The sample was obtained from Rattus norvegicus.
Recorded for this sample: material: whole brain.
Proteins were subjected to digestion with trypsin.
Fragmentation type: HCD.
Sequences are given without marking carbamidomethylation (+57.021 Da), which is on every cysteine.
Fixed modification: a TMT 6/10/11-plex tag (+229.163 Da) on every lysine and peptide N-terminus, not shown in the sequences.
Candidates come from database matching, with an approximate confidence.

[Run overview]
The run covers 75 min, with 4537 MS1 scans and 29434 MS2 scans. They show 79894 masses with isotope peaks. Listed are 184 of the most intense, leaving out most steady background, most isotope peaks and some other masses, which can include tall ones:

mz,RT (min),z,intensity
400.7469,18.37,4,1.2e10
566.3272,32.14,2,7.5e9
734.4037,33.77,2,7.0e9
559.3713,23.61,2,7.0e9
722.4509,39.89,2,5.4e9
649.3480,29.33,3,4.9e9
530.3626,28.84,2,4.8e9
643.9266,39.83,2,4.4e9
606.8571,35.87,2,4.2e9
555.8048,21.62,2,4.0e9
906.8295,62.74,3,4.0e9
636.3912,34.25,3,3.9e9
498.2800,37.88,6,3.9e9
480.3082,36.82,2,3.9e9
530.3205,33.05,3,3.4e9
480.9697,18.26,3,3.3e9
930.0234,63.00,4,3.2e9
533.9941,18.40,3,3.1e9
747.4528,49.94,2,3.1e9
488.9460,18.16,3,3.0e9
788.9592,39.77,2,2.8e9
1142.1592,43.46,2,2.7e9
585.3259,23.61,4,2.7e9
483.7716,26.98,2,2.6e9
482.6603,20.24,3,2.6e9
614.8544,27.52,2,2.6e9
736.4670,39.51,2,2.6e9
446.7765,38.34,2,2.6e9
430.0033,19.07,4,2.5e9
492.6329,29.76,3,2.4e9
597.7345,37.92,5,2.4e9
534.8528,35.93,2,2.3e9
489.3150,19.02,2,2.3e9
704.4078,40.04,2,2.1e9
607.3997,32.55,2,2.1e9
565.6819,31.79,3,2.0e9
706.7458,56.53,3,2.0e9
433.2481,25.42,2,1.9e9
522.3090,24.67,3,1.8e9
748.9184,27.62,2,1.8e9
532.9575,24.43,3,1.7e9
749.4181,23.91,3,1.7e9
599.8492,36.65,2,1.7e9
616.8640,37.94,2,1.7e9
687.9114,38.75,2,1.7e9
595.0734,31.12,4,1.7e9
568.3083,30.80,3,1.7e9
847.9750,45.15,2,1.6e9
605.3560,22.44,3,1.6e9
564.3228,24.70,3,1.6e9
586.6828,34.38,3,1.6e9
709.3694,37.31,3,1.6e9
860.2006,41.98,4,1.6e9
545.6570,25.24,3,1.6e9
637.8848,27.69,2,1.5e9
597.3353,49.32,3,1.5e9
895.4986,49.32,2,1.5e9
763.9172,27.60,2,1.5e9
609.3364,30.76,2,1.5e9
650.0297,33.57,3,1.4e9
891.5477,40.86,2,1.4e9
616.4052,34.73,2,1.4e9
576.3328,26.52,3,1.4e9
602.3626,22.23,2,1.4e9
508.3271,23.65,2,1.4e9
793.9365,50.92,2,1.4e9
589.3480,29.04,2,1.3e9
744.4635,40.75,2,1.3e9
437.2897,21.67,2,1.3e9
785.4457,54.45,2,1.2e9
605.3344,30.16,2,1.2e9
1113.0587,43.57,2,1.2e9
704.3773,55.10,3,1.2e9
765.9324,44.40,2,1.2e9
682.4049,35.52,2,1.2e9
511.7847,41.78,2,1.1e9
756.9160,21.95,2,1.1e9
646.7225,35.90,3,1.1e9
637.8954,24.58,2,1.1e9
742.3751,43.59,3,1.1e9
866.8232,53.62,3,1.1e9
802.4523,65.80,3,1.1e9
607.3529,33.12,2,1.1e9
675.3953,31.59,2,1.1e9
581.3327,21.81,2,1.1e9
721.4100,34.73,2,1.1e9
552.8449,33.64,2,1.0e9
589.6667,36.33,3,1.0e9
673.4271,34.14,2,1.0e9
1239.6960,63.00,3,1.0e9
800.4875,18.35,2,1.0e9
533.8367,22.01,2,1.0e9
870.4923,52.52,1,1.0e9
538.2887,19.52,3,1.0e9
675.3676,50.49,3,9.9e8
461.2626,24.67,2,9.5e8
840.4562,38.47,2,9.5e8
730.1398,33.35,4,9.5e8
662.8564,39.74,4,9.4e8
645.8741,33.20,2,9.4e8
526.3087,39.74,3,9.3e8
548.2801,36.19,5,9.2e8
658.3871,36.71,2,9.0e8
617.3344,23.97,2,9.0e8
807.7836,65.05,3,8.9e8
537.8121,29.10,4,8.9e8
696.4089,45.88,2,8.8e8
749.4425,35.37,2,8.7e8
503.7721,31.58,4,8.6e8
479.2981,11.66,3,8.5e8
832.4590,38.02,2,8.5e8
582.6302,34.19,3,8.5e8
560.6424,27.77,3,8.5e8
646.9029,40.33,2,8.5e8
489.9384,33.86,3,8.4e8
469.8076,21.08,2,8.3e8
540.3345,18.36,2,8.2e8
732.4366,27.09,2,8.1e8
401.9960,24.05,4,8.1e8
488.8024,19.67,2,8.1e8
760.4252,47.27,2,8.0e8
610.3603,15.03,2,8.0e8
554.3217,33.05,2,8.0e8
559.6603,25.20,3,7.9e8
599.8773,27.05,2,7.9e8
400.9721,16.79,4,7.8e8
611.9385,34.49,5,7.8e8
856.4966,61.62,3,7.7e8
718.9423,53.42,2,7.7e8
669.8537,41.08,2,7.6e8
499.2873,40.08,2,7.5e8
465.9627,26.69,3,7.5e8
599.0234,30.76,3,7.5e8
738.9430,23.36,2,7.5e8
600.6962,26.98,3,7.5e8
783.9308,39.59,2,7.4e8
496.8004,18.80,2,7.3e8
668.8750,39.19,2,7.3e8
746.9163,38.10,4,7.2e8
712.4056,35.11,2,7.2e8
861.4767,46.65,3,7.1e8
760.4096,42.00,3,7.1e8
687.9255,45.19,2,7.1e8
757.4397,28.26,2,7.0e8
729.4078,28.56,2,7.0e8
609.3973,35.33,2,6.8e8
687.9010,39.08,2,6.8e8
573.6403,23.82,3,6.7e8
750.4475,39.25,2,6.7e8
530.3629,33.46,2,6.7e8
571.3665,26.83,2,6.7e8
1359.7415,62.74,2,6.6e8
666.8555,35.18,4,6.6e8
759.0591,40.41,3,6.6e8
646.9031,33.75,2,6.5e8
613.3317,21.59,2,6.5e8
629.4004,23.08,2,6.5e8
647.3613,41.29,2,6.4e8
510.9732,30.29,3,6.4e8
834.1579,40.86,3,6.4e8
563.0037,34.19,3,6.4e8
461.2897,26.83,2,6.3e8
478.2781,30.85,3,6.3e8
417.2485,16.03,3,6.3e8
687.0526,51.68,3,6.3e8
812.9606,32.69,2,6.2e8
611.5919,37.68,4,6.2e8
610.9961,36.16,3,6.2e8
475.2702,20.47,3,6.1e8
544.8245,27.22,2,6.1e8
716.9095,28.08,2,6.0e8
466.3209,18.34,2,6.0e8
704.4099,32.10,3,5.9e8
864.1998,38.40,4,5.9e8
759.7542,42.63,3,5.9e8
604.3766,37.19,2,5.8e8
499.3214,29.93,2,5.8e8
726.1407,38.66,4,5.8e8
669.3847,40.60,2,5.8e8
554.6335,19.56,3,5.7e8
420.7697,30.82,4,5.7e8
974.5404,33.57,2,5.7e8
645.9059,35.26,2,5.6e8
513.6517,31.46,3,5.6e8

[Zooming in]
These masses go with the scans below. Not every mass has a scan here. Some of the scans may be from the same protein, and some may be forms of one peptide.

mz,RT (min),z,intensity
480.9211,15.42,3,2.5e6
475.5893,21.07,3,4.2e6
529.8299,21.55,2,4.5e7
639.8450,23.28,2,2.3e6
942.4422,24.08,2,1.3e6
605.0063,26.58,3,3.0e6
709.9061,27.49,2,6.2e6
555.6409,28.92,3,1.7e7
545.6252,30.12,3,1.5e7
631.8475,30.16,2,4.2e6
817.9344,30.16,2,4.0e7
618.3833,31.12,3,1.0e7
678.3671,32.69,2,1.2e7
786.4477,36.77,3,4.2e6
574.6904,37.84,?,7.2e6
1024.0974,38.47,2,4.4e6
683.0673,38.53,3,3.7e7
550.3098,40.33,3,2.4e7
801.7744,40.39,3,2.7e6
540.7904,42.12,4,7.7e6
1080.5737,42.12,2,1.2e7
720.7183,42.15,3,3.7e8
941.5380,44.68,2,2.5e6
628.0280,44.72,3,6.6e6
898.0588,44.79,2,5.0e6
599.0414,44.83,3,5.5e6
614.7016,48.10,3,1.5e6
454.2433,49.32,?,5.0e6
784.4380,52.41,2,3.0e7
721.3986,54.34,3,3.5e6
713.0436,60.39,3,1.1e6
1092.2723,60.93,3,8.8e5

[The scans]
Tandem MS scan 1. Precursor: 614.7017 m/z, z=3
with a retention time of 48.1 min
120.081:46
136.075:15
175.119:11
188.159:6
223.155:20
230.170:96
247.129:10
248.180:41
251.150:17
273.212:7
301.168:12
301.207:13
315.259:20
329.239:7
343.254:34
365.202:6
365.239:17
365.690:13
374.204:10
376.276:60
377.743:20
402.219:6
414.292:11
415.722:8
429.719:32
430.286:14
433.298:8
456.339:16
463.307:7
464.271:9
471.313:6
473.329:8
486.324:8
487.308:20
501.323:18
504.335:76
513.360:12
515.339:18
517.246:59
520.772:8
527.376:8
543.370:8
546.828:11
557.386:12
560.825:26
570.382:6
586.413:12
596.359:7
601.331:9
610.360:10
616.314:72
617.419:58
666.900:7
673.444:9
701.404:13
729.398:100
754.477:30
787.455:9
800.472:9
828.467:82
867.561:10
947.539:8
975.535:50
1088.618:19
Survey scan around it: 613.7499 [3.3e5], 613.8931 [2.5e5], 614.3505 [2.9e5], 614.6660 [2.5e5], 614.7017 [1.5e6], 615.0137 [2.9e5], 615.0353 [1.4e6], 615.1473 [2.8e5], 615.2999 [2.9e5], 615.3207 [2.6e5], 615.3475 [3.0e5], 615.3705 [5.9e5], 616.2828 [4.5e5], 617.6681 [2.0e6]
Potential peptides:
#1 GDDVIVFLHIQK (almost certain)
Peaks accounted for:
376.276,y1
504.335,y2
617.419,y3
754.477,y4
377.743,y4^2
867.561,y5
402.219,b2
517.246,b3
616.314,b4
729.398,b5
828.467,b6
975.535,b7
1088.618,b8
486.324,y2-H2O
487.308,y2-NH3
701.404,a5
800.472,a6
947.539,a7
223.155,LH-CO internal
251.150,LH internal
120.081,imm(F)
230.170,tag ion

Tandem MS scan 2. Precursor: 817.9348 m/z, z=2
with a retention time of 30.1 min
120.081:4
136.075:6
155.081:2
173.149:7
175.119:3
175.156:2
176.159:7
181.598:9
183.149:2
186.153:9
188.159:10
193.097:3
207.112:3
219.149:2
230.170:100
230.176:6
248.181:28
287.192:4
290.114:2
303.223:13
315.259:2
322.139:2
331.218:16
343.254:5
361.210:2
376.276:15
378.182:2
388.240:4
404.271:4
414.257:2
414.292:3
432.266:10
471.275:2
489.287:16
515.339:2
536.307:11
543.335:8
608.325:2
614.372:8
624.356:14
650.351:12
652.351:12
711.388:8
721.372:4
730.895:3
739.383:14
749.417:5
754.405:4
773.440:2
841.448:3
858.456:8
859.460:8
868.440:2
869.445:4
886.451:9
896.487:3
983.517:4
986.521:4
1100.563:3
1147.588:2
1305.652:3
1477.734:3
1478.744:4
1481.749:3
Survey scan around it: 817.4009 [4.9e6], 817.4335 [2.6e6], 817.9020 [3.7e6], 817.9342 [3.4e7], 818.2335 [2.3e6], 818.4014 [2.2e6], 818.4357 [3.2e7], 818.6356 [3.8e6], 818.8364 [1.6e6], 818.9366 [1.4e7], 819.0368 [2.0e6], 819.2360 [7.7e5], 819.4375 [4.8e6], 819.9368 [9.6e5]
Potential peptides:
#1 TTGYSFVNCK (almost certain)
Peaks accounted for:
376.276,y1
536.307,y2
650.351,y3
749.417,y4
896.487,y5
983.517,y6
331.218,b1
432.266,b2
489.287,b3
652.351,b4
739.383,b5
886.451,b6
414.257,b2-H2O
471.275,b3-H2O
721.372,b5-H2O
868.440,b6-H2O
303.223,a1
404.271,a2
624.356,a4
711.388,a5
858.456,a6
322.139,TGY internal
120.081,imm(F)
136.075,imm(Y)
230.170,tag ion
859.460,a6 13C

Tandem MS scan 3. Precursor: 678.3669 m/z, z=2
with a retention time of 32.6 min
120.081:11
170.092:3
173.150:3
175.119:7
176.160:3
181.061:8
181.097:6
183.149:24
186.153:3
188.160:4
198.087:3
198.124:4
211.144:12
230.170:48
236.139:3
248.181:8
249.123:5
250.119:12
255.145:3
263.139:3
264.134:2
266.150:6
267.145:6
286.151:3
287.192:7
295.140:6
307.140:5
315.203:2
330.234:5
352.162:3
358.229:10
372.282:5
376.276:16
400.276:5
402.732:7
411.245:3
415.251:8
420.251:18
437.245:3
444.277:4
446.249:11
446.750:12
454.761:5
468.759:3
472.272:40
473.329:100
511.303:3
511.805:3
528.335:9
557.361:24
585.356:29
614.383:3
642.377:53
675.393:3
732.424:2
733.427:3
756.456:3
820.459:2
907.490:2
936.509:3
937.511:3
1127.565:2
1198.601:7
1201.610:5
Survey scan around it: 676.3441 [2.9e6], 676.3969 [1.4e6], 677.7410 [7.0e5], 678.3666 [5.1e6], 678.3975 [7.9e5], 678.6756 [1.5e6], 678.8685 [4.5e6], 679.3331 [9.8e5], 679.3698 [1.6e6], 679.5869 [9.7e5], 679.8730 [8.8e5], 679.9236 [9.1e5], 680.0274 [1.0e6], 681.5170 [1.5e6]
Potential peptides:
#1 GLQFGSSFQR (highly likely)
Peaks accounted for:
175.119,y1
287.192,b1
400.276,b2
528.335,b3
732.424,b5
286.151,y2-NH3
511.303,b3-NH3
372.282,a2
120.081,imm(F)
230.170,tag ion

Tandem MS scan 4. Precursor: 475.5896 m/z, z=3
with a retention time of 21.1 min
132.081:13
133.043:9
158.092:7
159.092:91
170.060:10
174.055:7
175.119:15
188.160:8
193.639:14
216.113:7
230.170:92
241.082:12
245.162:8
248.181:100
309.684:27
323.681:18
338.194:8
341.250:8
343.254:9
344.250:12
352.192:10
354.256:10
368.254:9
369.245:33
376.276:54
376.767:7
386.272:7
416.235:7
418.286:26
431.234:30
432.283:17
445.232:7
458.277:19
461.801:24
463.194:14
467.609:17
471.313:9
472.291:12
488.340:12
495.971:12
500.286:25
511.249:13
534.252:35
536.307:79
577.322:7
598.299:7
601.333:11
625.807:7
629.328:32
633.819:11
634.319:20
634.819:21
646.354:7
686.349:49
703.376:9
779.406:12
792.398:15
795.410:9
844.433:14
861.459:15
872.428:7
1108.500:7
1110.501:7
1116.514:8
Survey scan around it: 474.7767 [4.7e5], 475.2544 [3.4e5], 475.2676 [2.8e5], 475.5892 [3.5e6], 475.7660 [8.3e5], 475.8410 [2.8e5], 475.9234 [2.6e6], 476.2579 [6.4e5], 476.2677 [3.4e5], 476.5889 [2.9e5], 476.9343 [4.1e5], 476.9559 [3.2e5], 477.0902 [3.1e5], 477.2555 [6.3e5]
Potential peptides:
#1 RMEGWCK (almost certain)
Peaks accounted for:
376.276,y1
536.307,y2
779.406,y4
386.272,b1
193.639,b1^2
646.354,b3
323.681,b3^2
703.376,b4
352.192,b4^2
445.232,b5^2
511.249,y6-H2O^2
500.286,b2-NH3
629.328,b3-NH3
686.349,b4-NH3
872.428,b5-NH3
133.043,imm(C(cam))
159.092,imm(W)
230.170,tag ion

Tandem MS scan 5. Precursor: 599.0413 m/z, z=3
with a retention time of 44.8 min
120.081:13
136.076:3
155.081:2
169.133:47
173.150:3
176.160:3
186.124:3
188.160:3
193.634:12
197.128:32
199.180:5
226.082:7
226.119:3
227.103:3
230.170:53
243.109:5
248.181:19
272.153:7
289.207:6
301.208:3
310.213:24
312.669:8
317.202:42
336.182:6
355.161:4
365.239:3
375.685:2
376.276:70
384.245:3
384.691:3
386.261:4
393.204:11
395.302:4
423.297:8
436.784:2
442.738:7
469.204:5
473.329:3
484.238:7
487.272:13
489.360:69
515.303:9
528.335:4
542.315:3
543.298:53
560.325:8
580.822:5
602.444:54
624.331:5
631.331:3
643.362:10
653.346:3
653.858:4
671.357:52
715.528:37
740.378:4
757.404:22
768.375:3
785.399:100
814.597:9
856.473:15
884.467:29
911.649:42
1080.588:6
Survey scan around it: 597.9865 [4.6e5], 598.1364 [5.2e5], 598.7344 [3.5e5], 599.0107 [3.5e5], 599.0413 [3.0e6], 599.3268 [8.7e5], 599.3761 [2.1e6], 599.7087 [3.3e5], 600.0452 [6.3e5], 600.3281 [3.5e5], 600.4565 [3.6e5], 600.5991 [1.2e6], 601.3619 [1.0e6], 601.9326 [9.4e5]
Potential peptides:
#1 SPEQNVPVILLK (almost certain)
Peaks accounted for:
376.276,y1
489.360,y2
602.444,y3
715.528,y4
814.597,y5
911.649,y6
317.202,b1
543.298,b3
671.357,b4
785.399,b5
884.467,b6
1080.588,b8
653.346,b4-H2O
768.375,b5-NH3
289.207,a1
386.261,a2
515.303,a3
643.362,a4
757.404,a5
856.473,a6
169.133,VP-CO internal
197.128,VP internal
227.103,PE internal
243.109,QN internal
310.213,PVI internal
355.161,PEQ internal
423.297,PVIL internal
469.204,PEQN internal
230.170,tag ion

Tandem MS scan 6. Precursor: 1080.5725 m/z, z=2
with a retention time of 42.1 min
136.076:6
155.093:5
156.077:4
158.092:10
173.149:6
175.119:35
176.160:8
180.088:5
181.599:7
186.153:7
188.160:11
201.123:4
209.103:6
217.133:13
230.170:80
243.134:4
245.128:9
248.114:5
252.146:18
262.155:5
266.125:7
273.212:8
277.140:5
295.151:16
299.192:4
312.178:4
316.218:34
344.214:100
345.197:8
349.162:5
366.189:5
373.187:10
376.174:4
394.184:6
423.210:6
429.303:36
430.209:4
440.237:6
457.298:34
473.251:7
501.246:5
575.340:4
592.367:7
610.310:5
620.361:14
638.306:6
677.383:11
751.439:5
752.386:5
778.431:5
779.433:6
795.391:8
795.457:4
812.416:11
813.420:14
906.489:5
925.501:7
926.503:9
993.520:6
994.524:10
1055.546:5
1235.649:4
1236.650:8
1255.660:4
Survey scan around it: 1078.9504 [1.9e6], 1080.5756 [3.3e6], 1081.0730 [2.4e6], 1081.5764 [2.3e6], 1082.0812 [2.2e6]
Potential peptides:
#1 NLYGTQSLELPFQGAHR (almost certain)
Peaks accounted for:
175.119,y1
312.178,y2
440.237,y4
812.416,y7
925.501,y8
344.214,b1
457.298,b2
620.361,b3
677.383,b4
778.431,b5
906.489,b6
993.520,b7
1235.649,b9
158.092,y1-NH3
295.151,y2-NH3
366.189,y3-NH3
423.210,y4-NH3
795.391,y7-NH3
1236.650,y11-H2O
316.218,a1
429.303,a2
592.367,a3
201.123,SL internal
209.103,AH internal
217.133,PF-CO internal
243.134,LE internal
245.128,PF internal
266.125,GAH internal
373.187,PFQ internal
394.184,QGAH internal
430.209,PFQG internal
501.246,PFQGA internal
638.306,PFQGAH internal
136.076,imm(Y)
230.170,tag ion

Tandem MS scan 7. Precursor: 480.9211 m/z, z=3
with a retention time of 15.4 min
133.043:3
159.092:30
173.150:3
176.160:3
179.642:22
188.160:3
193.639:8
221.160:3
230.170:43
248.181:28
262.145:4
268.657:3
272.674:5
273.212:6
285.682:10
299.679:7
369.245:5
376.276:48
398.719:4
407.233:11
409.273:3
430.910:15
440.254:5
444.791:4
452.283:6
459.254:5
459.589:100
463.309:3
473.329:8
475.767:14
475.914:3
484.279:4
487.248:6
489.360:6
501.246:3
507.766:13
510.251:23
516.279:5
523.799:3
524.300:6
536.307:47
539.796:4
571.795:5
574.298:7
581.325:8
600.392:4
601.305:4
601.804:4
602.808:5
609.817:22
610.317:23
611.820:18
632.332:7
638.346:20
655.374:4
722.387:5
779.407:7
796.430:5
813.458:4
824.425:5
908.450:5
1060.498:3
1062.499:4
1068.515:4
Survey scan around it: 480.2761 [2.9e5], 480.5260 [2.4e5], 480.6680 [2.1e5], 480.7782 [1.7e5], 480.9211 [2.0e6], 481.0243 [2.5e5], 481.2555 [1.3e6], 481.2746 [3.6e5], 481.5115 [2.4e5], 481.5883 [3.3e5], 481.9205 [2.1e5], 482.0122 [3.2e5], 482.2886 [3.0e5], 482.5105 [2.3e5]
Against scan 4, the neutral mass is about 15.99 Da heavier. Recurring here: scan 4's b1^2, y1, y2 and y4.
Potential peptides:
#1 RM(+15.99)EGWCK (almost certain)
Peaks accounted for:
376.276,y1
536.307,y2
268.657,y2^2
722.387,y3
779.407,y4
908.450,y5
193.639,b1^2
516.279,b2-NH3
655.374,b4-CH4SO
459.589,precursor-CH4SO^3
133.043,imm(C(cam))
159.092,imm(W)
230.170,tag ion

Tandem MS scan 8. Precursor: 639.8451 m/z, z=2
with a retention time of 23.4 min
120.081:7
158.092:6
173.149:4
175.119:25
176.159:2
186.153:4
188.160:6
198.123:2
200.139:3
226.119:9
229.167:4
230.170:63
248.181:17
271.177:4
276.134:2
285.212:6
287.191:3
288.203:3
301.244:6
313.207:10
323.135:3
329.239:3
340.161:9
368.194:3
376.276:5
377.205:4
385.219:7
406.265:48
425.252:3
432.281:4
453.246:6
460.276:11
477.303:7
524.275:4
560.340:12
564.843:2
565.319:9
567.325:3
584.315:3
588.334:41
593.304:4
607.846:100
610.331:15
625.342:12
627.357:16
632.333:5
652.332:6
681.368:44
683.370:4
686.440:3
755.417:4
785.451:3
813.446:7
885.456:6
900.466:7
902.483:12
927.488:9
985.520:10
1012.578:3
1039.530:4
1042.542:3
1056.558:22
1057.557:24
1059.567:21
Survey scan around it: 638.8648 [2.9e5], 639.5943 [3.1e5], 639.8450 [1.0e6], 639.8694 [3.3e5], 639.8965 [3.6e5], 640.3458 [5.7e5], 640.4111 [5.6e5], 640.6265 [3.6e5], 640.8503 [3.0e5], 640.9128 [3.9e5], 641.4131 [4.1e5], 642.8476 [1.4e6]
Potential peptides:
#1 M(+15.99)FQPQNLR (almost certain)
Peaks accounted for:
175.119,y1
288.203,y2
627.357,y5
755.417,y6
902.483,y7
377.205,b1
524.275,b2
652.332,b3
158.092,y1-NH3
271.177,y2-NH3
385.219,y3-NH3
610.331,y5-NH3
885.456,y7-NH3
460.276,b2-CH4SO
588.334,b3-CH4SO
813.446,b5-CH4SO
927.488,b6-CH4SO
607.846,precursor-CH4SO^2
120.081,imm(F)
230.170,tag ion

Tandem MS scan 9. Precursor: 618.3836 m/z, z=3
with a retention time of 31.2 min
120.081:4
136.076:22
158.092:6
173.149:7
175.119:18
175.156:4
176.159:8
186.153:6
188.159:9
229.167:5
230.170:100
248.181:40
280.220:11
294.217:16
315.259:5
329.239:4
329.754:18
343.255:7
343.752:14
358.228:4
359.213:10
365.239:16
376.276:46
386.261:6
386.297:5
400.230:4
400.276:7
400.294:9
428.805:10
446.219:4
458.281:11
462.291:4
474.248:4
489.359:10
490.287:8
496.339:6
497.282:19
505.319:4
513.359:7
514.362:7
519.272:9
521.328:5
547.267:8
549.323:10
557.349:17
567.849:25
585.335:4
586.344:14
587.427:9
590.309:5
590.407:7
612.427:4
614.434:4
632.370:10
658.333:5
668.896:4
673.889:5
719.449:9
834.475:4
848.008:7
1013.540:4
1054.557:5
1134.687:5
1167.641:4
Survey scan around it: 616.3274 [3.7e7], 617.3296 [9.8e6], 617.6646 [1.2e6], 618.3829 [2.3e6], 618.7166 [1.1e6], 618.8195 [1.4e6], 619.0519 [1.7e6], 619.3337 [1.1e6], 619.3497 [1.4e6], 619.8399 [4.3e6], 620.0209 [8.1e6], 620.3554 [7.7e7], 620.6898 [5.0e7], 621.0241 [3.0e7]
Potential peptides:
#1 KVLGYDETIK (almost certain)
Peaks accounted for:
376.276,y1
489.359,y2
590.407,y3
719.449,y4
834.475,y5
1054.557,y7
1167.641,y8
587.427,b1
294.217,b1^2
343.752,b2^2
400.294,b3^2
428.805,b4^2
1134.687,b6
567.849,b6^2
632.370,b7^2
519.272,y7-NH3^2
673.889,b8-H2O^2
136.076,imm(Y)
230.170,tag ion

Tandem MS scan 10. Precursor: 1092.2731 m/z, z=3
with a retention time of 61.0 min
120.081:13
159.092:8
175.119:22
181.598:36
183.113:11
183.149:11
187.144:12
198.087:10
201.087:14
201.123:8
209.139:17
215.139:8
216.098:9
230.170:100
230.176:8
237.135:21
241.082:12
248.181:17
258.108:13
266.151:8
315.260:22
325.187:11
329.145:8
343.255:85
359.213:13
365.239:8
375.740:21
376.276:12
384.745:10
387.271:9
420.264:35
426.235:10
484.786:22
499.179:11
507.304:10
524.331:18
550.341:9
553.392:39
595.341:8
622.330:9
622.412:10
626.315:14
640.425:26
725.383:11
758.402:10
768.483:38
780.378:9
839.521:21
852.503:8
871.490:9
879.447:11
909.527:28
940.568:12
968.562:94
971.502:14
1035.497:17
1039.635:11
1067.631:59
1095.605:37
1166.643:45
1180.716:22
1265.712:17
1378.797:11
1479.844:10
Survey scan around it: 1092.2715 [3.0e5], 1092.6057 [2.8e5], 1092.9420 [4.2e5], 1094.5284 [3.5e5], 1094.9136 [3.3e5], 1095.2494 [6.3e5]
Potential peptides:
#1 IPLSQAEVIQEGSDVTLVAWGTQVHVIR (almost certain)
Peaks accounted for:
175.119,y1
387.271,y3
524.331,y4
852.503,y7
909.527,y8
1095.605,y9
1166.643,y10
1265.712,y11
1378.797,y12
1479.844,y13
343.255,b1
553.392,b3
640.425,b4
768.483,b5
839.521,b6
968.562,b7
1067.631,b8
1180.716,b9
507.304,y4-NH3
622.412,b4-H2O
315.260,a1
940.568,a7
1039.635,a8
183.113,LS-H2O internal
187.144,TL-CO internal
198.087,SQ-H2O internal
201.087,AE internal
201.123,LS internal
209.139,VH-CO internal
215.139,TL internal
216.098,SQ internal
237.135,VH internal
258.108,QE internal
329.145,QAE internal
426.235,PLSQ internal
626.315,PLSQAE internal
159.092,imm(W)
230.170,tag ion

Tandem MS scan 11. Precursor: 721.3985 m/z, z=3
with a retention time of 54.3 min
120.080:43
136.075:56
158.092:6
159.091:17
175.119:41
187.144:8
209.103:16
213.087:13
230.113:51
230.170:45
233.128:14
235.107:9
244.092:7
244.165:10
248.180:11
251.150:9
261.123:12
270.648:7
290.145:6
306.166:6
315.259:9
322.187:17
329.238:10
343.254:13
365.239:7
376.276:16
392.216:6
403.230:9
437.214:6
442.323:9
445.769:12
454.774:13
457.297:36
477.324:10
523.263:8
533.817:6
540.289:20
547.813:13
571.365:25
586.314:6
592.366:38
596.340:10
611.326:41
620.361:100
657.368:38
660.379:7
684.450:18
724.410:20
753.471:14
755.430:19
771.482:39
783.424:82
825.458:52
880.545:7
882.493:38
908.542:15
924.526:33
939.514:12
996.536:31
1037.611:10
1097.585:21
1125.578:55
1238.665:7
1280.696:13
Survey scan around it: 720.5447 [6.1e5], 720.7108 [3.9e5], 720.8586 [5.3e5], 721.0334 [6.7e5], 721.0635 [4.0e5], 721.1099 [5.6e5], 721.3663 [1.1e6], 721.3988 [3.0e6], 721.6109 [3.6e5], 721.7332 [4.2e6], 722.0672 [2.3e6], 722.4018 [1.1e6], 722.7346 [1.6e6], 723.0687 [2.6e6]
Potential peptides:
#1 LNYYVGGEIVTIAHLDR (almost certain)
Peaks accounted for:
175.119,y1
290.145,y2
403.230,y3
540.289,y4
270.648,y4^2
611.326,y5
306.166,y5^2
724.410,y6
825.458,y7
924.526,y8
1037.611,y9
1280.696,y12
343.254,b1
457.297,b2
620.361,b3
783.424,b4
882.493,b5
939.514,b6
996.536,b7
1125.578,b8
1238.665,b9
158.092,y1-NH3
523.263,y4-NH3
315.259,a1
592.366,a3
755.430,a4
1097.585,a8
209.103,AH internal
244.092,GGE internal
251.150,HL internal
322.187,IAH internal
437.214,AHLD internal
136.075,imm(Y)
230.170,tag ion

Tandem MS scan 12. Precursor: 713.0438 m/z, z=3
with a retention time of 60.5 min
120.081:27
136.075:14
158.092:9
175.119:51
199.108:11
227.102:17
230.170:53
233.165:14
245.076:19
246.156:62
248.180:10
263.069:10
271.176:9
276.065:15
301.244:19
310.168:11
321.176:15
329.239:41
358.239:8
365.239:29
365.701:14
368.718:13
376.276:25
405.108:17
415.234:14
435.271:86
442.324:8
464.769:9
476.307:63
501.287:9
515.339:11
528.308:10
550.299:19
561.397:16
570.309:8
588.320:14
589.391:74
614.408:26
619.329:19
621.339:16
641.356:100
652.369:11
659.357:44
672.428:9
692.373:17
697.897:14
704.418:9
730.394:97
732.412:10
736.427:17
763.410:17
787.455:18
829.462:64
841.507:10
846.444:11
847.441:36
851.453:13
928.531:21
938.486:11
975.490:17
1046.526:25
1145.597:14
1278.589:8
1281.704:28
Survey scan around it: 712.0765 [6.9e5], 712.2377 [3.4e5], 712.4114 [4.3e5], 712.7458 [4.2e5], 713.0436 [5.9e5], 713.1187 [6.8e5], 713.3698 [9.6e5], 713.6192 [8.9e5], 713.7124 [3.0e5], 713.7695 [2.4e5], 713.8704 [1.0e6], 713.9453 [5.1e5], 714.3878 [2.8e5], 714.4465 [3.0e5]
Potential peptides:
#1 DGVSAAVVVAEM(+15.99)AAFLDAR (almost certain)
Peaks accounted for:
175.119,y1
246.156,y2
621.339,y5
692.373,y6
763.410,y7
501.287,b3
588.320,b4
659.357,b5
730.394,b6
829.462,b7
928.531,b8
158.092,y1-NH3
846.444,y8-CH4SO
975.490,y9-CH4SO
1046.526,y10-CH4SO
1145.597,y11-CH4SO
570.309,b4-H2O
120.081,imm(F)
230.170,tag ion

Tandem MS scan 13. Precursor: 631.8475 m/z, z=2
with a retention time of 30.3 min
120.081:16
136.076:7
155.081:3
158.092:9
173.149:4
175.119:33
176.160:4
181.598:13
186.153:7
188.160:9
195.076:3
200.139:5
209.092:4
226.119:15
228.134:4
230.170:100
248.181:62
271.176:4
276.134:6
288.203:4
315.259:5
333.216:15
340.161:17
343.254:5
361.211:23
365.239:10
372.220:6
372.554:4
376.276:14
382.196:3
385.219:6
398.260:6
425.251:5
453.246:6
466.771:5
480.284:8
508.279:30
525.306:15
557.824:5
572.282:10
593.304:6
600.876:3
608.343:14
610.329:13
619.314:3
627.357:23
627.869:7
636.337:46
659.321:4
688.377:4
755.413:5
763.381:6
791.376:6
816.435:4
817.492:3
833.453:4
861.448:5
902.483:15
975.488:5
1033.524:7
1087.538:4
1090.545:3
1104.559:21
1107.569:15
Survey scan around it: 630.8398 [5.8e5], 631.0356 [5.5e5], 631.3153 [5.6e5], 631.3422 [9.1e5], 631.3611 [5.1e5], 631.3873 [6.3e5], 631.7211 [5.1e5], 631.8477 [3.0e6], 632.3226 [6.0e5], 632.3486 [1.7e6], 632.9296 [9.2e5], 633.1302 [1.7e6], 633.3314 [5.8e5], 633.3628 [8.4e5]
Compared with scan 8, the neutral mass is about 16.00 Da lighter. Recurring here: scan 8's y1, y2, y5, y6 and y7. Moved by the same mass: scan 8's b1 to 361.211, b2 to 508.279, b3 to 636.337.
Potential peptides:
#1 MFQPQNLR (almost certain)
Peaks accounted for:
175.119,y1
288.203,y2
627.357,y5
755.413,y6
902.483,y7
361.211,b1
508.279,b2
636.337,b3
861.448,b5
975.488,b6
158.092,y1-NH3
271.176,y2-NH3
385.219,y3-NH3
610.329,y5-NH3
619.314,b3-NH3
333.216,a1
480.284,a2
608.343,a3
833.453,a5
340.161,PQN internal
453.246,PQNL internal
120.081,imm(F)
230.170,tag ion

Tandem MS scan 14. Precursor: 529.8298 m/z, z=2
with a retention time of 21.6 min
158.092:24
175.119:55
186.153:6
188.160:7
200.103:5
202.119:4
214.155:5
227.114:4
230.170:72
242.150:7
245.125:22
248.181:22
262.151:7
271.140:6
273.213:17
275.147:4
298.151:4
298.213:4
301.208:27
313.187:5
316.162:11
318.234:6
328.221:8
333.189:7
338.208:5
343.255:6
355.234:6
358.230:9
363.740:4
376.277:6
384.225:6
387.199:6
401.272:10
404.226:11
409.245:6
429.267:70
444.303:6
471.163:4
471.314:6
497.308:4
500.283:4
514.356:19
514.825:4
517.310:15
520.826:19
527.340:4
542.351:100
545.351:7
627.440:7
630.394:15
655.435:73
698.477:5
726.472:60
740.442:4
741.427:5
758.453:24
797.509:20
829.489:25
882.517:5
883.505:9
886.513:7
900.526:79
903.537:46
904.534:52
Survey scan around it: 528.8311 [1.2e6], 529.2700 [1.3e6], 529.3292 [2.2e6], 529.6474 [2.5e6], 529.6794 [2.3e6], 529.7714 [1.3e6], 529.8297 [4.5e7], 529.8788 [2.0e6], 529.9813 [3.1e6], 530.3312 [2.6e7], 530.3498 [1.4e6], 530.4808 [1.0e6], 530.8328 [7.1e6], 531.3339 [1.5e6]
Potential peptides:
#1 AQLLAASR (almost certain)
Peaks accounted for:
175.119,y1
262.151,y2
333.189,y3
404.226,y4
517.310,y5
630.394,y6
758.453,y7
301.208,b1
429.267,b2
542.351,b3
655.435,b4
726.472,b5
797.509,b6
158.092,y1-NH3
245.125,y2-NH3
316.162,y3-NH3
387.199,y4-NH3
500.283,y5-NH3
740.442,y7-H2O
741.427,y7-NH3
273.213,a1
401.272,a2
514.356,a3
627.440,a4
698.477,a5
520.826,precursor-H2O^2
214.155,QL-CO internal
242.150,QL internal
298.213,LLA internal
355.234,QLL internal
230.170,tag ion

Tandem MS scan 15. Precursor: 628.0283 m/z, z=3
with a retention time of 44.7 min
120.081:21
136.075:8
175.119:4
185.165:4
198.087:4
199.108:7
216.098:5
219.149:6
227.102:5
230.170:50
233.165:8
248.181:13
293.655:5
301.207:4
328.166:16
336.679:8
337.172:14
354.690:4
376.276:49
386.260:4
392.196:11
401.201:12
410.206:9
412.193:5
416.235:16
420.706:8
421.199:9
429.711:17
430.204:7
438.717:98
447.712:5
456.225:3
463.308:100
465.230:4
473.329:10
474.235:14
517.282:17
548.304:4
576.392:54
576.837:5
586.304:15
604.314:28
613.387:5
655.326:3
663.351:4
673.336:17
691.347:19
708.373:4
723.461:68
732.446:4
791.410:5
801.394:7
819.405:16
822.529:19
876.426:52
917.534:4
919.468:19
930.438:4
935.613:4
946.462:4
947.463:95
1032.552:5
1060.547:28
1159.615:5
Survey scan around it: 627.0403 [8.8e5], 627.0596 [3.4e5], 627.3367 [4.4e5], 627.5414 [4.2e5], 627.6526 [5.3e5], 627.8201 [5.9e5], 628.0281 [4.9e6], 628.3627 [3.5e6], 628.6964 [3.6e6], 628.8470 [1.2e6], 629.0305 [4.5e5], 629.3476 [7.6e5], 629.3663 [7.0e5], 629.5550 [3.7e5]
Potential peptides:
#1 ADTSSQGALVFLSK (almost certain)
Peaks accounted for:
376.276,y1
463.308,y2
576.392,y3
723.461,y4
822.529,y5
935.613,y6
301.207,b1
416.235,b2
517.282,b3
604.314,b4
691.347,b5
819.405,b6
876.426,b7
947.463,b8
1060.547,b9
1159.615,b10
586.304,b4-H2O
673.336,b5-H2O
801.394,b6-H2O
930.438,b8-NH3
663.351,a5
791.410,a6
919.468,a8
1032.552,a9
198.087,SQ-H2O internal
216.098,SQ internal
120.081,imm(F)
230.170,tag ion

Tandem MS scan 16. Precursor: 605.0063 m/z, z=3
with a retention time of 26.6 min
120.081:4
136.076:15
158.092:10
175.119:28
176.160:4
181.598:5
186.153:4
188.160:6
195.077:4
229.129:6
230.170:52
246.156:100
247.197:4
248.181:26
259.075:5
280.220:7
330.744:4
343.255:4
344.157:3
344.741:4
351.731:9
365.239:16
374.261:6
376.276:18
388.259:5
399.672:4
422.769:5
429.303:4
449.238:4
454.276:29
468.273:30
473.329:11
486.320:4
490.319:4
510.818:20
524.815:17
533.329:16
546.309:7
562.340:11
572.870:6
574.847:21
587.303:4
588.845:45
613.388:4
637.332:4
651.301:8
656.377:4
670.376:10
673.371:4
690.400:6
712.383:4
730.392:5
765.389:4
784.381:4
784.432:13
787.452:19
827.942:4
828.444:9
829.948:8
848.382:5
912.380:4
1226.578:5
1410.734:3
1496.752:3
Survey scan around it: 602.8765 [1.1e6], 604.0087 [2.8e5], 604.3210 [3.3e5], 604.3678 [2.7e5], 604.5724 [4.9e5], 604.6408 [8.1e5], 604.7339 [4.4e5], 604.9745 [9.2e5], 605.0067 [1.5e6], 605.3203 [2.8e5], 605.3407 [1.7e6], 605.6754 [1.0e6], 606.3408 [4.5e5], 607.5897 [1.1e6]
Potential peptides:
#1 KTSCLQYLDAR (almost certain)
Peaks accounted for:
175.119,y1
246.156,y2
637.332,y5
765.389,y6
1226.578,y10
344.741,b2^2
388.259,b3^2
468.273,b4^2
524.815,b5^2
588.845,b6^2
670.376,b7^2
784.432,b9^2
158.092,y1-NH3
229.129,y2-NH3
344.157,y3-NH3
136.076,imm(Y)
230.170,tag ion

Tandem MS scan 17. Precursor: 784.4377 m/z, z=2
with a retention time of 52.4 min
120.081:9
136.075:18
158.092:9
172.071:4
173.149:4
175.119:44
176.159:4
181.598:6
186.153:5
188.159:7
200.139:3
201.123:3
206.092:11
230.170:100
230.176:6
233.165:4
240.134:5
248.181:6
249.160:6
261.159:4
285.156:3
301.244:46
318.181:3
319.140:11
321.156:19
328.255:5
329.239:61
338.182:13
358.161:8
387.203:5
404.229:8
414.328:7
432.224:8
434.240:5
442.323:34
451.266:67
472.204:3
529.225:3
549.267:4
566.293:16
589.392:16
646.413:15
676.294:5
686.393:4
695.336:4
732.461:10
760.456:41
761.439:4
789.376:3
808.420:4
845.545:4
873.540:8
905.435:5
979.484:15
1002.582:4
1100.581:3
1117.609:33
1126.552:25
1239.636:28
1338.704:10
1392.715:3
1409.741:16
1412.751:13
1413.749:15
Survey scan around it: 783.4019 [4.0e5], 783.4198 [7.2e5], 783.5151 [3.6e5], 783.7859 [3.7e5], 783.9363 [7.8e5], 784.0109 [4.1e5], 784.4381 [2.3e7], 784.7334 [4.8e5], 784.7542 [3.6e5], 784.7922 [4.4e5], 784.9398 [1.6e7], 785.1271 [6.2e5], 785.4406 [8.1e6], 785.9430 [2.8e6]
Potential peptides:
#1 VIFGNIEDIYR (almost certain)
Peaks accounted for:
175.119,y1
338.182,y2
451.266,y3
566.293,y4
695.336,y5
808.420,y6
979.484,y8
1126.552,y9
1239.636,y10
329.239,b1
442.323,b2
589.392,b3
646.413,b4
760.456,b5
873.540,b6
1002.582,b7
1117.609,b8
158.092,y1-NH3
321.156,y2-NH3
434.240,y3-NH3
549.267,y4-NH3
905.435,y7-NH3
1100.581,b8-NH3
301.244,a1
414.328,a2
732.461,a5
845.545,a6
172.071,GN internal
233.165,IF-CO internal
261.159,IF internal
285.156,GNI internal
318.181,IFG internal
319.140,FGN internal
358.161,IED internal
432.224,IFGN internal
472.204,NIED internal
120.081,imm(F)
136.075,imm(Y)
230.170,tag ion

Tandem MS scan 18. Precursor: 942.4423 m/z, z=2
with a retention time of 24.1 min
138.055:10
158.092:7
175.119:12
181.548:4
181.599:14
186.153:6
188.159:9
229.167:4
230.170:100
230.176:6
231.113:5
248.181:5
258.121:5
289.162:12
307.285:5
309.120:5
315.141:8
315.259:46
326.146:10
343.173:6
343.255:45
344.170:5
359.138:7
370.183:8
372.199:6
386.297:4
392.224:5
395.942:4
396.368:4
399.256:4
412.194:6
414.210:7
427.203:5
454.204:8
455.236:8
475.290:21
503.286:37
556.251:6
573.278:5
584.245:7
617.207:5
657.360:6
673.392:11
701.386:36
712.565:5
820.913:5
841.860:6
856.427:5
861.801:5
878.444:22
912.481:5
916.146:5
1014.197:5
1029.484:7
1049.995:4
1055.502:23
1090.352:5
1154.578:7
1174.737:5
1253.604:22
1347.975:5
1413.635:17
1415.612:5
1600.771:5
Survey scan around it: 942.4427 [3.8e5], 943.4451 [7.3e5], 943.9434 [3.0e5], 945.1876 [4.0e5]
Potential peptides:
#1 ICPTPNNQFM(+15.99)M(+15.99)GGR (almost certain)
Peaks accounted for:
175.119,y1
289.162,y3
343.255,b1
503.286,b2
701.386,b4
912.481,b6
1154.578,b8
158.092,y1-NH3
372.199,y4-CH4SO
315.259,a1
475.290,a2
673.392,a4
326.146,PNN internal
359.138,CPT internal
454.204,PNNQ internal
230.170,tag ion

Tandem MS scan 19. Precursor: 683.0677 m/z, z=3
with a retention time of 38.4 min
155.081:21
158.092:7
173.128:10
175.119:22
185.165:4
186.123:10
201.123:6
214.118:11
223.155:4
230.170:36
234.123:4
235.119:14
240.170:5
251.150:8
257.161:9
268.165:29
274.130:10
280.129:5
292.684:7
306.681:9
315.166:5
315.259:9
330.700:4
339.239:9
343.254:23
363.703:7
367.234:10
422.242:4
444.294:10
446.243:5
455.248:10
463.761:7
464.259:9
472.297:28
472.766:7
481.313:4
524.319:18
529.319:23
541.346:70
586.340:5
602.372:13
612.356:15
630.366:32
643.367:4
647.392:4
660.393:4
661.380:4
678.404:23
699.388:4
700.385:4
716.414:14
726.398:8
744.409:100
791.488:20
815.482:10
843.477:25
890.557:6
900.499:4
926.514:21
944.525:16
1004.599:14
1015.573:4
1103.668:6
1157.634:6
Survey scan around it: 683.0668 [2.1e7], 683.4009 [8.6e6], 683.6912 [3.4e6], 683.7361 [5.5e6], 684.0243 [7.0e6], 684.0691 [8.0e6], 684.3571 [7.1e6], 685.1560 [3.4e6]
Potential peptides:
#1 LEGTNVTVNVLHPGIVR (almost certain)
Peaks accounted for:
175.119,y1
444.294,y4
541.346,y5
678.404,y6
791.488,y7
890.557,y8
1004.599,y9
1103.668,y10
343.254,b1
472.297,b2
529.319,b3
630.366,b4
744.409,b5
843.477,b6
944.525,b7
1157.634,b9
158.092,y1-NH3
257.161,y2-NH3
524.319,y5-NH3
661.380,y6-NH3
612.356,b4-H2O
726.398,b5-H2O
926.514,b7-H2O
315.259,a1
602.372,a4
716.414,a5
815.482,a6
155.081,PG internal
173.128,VT-CO internal
186.123,NV-CO internal
201.123,VT internal
214.118,NV internal
223.155,LH-CO internal
235.119,HP internal
251.150,LH internal
268.165,PGI internal
315.166,TNV internal
367.234,PGIV internal
464.259,NVLH internal
230.170,tag ion

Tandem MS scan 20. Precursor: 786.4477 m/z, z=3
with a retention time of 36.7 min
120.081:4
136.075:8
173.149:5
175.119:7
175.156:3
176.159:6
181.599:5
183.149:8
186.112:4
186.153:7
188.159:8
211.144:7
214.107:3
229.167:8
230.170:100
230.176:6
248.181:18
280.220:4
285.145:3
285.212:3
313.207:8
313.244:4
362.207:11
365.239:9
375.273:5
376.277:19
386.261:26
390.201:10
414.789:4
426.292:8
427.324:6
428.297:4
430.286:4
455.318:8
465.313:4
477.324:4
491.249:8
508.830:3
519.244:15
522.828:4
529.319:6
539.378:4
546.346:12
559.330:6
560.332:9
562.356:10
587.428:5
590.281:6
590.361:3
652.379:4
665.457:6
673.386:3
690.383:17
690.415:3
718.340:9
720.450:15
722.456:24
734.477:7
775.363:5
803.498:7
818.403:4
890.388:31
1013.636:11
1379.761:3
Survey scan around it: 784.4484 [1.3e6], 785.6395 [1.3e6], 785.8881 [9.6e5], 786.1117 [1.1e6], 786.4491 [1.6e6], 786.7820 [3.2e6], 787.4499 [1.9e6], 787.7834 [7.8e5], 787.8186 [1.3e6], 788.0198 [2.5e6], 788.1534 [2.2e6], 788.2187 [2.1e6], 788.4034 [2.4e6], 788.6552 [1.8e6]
Potential peptides:
#1 CEAQGDPKPLIQWK (almost certain)
Peaks accounted for:
376.277,y1
562.356,y2
690.415,y3
803.498,y4
1013.636,y6
734.477,y8^2
390.201,b1
519.244,b2
590.281,b3
718.340,b4
775.363,b5
890.388,b6
673.386,y3-NH3
362.207,a1
491.249,a2
665.457,PKPL internal
230.170,tag ion

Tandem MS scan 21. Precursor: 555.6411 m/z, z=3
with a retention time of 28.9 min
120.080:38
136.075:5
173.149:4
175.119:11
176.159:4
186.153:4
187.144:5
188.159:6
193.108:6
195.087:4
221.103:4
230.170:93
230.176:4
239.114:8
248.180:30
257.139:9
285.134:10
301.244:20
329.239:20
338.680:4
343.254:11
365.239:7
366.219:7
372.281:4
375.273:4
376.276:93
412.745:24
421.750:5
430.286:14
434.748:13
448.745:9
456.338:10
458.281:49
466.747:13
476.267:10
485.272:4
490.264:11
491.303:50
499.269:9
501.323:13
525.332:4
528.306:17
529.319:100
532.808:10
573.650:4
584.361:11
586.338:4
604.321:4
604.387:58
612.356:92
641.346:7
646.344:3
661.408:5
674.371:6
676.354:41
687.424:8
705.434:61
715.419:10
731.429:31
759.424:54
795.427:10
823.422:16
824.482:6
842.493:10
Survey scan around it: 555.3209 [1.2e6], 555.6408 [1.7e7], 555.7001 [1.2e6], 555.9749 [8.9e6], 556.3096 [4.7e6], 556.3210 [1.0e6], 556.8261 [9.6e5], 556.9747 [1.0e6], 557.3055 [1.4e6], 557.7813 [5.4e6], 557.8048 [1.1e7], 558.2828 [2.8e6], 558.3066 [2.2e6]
Potential peptides:
#1 VEAM(+15.99)FHTLDK (almost certain)
Peaks accounted for:
376.276,y1
491.303,y2
604.387,y3
705.434,y4
842.493,y5
421.750,y5^2
604.321,y8^2
329.239,b1
458.281,b2
529.319,b3
676.354,b4
823.422,b5
687.424,y4-H2O
824.482,y5-H2O
412.745,y5-H2O^2
612.356,b4-CH4SO
759.424,b5-CH4SO
301.244,a1
430.286,a2
501.323,a3
795.427,a5
221.103,HT-H2O internal
239.114,HT internal
257.139,FH-CO internal
285.134,FH internal
499.269,FHTL internal
120.080,imm(F)
230.170,tag ion

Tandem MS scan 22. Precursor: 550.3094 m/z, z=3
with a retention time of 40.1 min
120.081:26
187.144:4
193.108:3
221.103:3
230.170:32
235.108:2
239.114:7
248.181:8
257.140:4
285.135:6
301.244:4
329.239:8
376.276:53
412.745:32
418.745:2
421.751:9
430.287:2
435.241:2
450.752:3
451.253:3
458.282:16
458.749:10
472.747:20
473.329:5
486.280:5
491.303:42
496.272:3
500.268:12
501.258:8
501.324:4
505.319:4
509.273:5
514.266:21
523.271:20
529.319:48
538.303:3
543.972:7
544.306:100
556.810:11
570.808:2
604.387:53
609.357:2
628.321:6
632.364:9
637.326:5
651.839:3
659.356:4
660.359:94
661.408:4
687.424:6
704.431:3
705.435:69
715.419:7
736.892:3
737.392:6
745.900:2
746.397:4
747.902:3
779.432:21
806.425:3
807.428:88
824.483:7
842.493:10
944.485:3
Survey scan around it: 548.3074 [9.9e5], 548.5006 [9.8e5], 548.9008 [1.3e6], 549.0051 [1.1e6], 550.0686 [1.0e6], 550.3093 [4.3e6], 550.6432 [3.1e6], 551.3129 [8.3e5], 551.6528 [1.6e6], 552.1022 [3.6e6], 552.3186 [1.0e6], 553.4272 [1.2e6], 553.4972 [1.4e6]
Compared with scan 21, this peptide measures about 16.00 Da lighter. Recurring here: that scan's b2, b3, y1, y2, y3, y4, y5 and y5^2. Shifted by that mass: that scan's b4 to 660.359, b5 to 807.428.
Potential peptides:
#1 VEAMFHTLDK (almost certain)
Peaks accounted for:
376.276,y1
491.303,y2
604.387,y3
705.435,y4
842.493,y5
421.751,y5^2
329.239,b1
458.282,b2
529.319,b3
660.359,b4
807.428,b5
944.485,b6
472.747,b6^2
523.271,b7^2
637.326,b9^2
687.424,y4-H2O
824.483,y5-H2O
412.745,y5-H2O^2
486.280,y6-H2O^2
651.839,y9-H2O^2
514.266,b7-H2O^2
570.808,b8-H2O^2
628.321,b9-H2O^2
301.244,a1
430.287,a2
501.324,a3
632.364,a4
779.432,a5
544.306,precursor-H2O^3
221.103,HT-H2O internal
239.114,HT internal
257.140,FH-CO internal
285.135,FH internal
120.081,imm(F)
230.170,tag ion

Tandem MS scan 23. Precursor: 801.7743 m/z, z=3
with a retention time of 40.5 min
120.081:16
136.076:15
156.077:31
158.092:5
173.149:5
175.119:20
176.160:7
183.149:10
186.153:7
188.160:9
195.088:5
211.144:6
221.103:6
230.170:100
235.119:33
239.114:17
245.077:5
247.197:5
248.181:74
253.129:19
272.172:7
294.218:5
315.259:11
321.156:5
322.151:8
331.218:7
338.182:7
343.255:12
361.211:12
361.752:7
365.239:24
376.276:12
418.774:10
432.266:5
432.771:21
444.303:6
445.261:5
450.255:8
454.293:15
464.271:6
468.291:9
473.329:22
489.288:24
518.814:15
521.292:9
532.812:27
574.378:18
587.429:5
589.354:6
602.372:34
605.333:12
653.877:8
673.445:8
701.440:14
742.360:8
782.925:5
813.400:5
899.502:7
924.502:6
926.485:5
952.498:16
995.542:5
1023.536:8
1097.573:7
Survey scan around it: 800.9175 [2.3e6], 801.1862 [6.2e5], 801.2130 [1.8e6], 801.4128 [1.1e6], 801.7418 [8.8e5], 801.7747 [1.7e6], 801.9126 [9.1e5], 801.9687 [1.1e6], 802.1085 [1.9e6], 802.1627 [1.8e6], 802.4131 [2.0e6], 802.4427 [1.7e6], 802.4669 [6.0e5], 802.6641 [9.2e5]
Potential peptides:
#1 KYNAELESGNQFLLYR (almost certain)
Peaks accounted for:
175.119,y1
338.182,y2
1097.573,y9
587.429,b1
294.218,b1^2
432.771,b3^2
468.291,b4^2
532.812,b5^2
589.354,b6^2
653.877,b7^2
782.925,b10^2
158.092,y1-NH3
321.156,y2-NH3
120.081,imm(F)
136.076,imm(Y)
230.170,tag ion

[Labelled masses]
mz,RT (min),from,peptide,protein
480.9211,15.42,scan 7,RM(+15.99)EGWCK,Dlgap2
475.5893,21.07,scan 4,RMEGWCK,Dlgap2
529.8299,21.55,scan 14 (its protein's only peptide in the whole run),AQLLAASR,Sptbn4 (rests on one peptide)
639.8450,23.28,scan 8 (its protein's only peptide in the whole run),M(+15.99)FQPQNLR,Pars2 (rests on one peptide)
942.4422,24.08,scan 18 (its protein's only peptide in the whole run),ICPTPNNQFM(+15.99)M(+15.99)GGR,Rasa1 (rests on one peptide)
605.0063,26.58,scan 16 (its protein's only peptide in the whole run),KTSCLQYLDAR,Ppp1r37 (rests on one peptide)
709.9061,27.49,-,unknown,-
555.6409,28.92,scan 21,VEAM(+15.99)FHTLDK,Grm1
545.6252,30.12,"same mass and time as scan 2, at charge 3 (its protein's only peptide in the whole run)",TTGYSFVNCK,Tsfm (rests on one peptide)
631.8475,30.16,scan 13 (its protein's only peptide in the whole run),MFQPQNLR,Pars2 (rests on one peptide)
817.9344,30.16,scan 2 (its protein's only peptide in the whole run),TTGYSFVNCK,Tsfm (rests on one peptide)
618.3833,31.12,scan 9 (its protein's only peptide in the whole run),KVLGYDETIK,Pakap (rests on one peptide)
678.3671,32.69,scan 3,GLQFGSSFQR,Dlgap2
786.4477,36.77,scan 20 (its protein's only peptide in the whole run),CEAQGDPKPLIQWK,Ptk7 (rests on one peptide)
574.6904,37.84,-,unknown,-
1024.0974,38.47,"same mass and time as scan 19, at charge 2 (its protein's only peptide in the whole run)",LEGTNVTVNVLHPGIVR,Rdh14 (rests on one peptide)
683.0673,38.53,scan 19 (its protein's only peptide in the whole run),LEGTNVTVNVLHPGIVR,Rdh14 (rests on one peptide)
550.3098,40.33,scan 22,VEAMFHTLDK,Grm1
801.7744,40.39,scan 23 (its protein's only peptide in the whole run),KYNAELESGNQFLLYR,T-kininogen 2 (P08932) (rests on one peptide)
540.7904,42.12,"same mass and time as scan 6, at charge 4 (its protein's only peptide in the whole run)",NLYGTQSLELPFQGAHR,Mag (rests on one peptide)
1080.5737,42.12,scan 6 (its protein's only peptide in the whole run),NLYGTQSLELPFQGAHR,Mag (rests on one peptide)
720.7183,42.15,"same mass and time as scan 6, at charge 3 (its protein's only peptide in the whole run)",NLYGTQSLELPFQGAHR,Mag (rests on one peptide)
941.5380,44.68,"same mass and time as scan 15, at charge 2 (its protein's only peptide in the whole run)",ADTSSQGALVFLSK,Nufip2 (rests on one peptide)
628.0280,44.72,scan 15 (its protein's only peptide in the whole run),ADTSSQGALVFLSK,Nufip2 (rests on one peptide)
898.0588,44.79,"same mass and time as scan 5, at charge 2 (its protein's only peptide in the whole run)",SPEQNVPVILLK,Iqcb1 (rests on one peptide)
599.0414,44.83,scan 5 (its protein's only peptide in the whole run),SPEQNVPVILLK,Iqcb1 (rests on one peptide)
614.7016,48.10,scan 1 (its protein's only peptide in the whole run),GDDVIVFLHIQK,Hs6st1 (rests on one peptide)
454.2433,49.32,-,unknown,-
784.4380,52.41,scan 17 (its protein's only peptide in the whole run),VIFGNIEDIYR,Arhgef9 (rests on one peptide)
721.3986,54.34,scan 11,LNYYVGGEIVTIAHLDR,Copb2
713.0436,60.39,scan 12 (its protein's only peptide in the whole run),DGVSAAVVVAEM(+15.99)AAFLDAR,Pgm2l1 (rests on one peptide)
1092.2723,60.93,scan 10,IPLSQAEVIQEGSDVTLVAWGTQVHVIR,Bckdhb

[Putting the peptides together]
- Scans 3, 4 and 7: 2 peptides of DLG associated protein 2 (Dlgap2, A0A0G2JUI3). These scans cover residues 801-810 and 886-892 of its 1060 residues.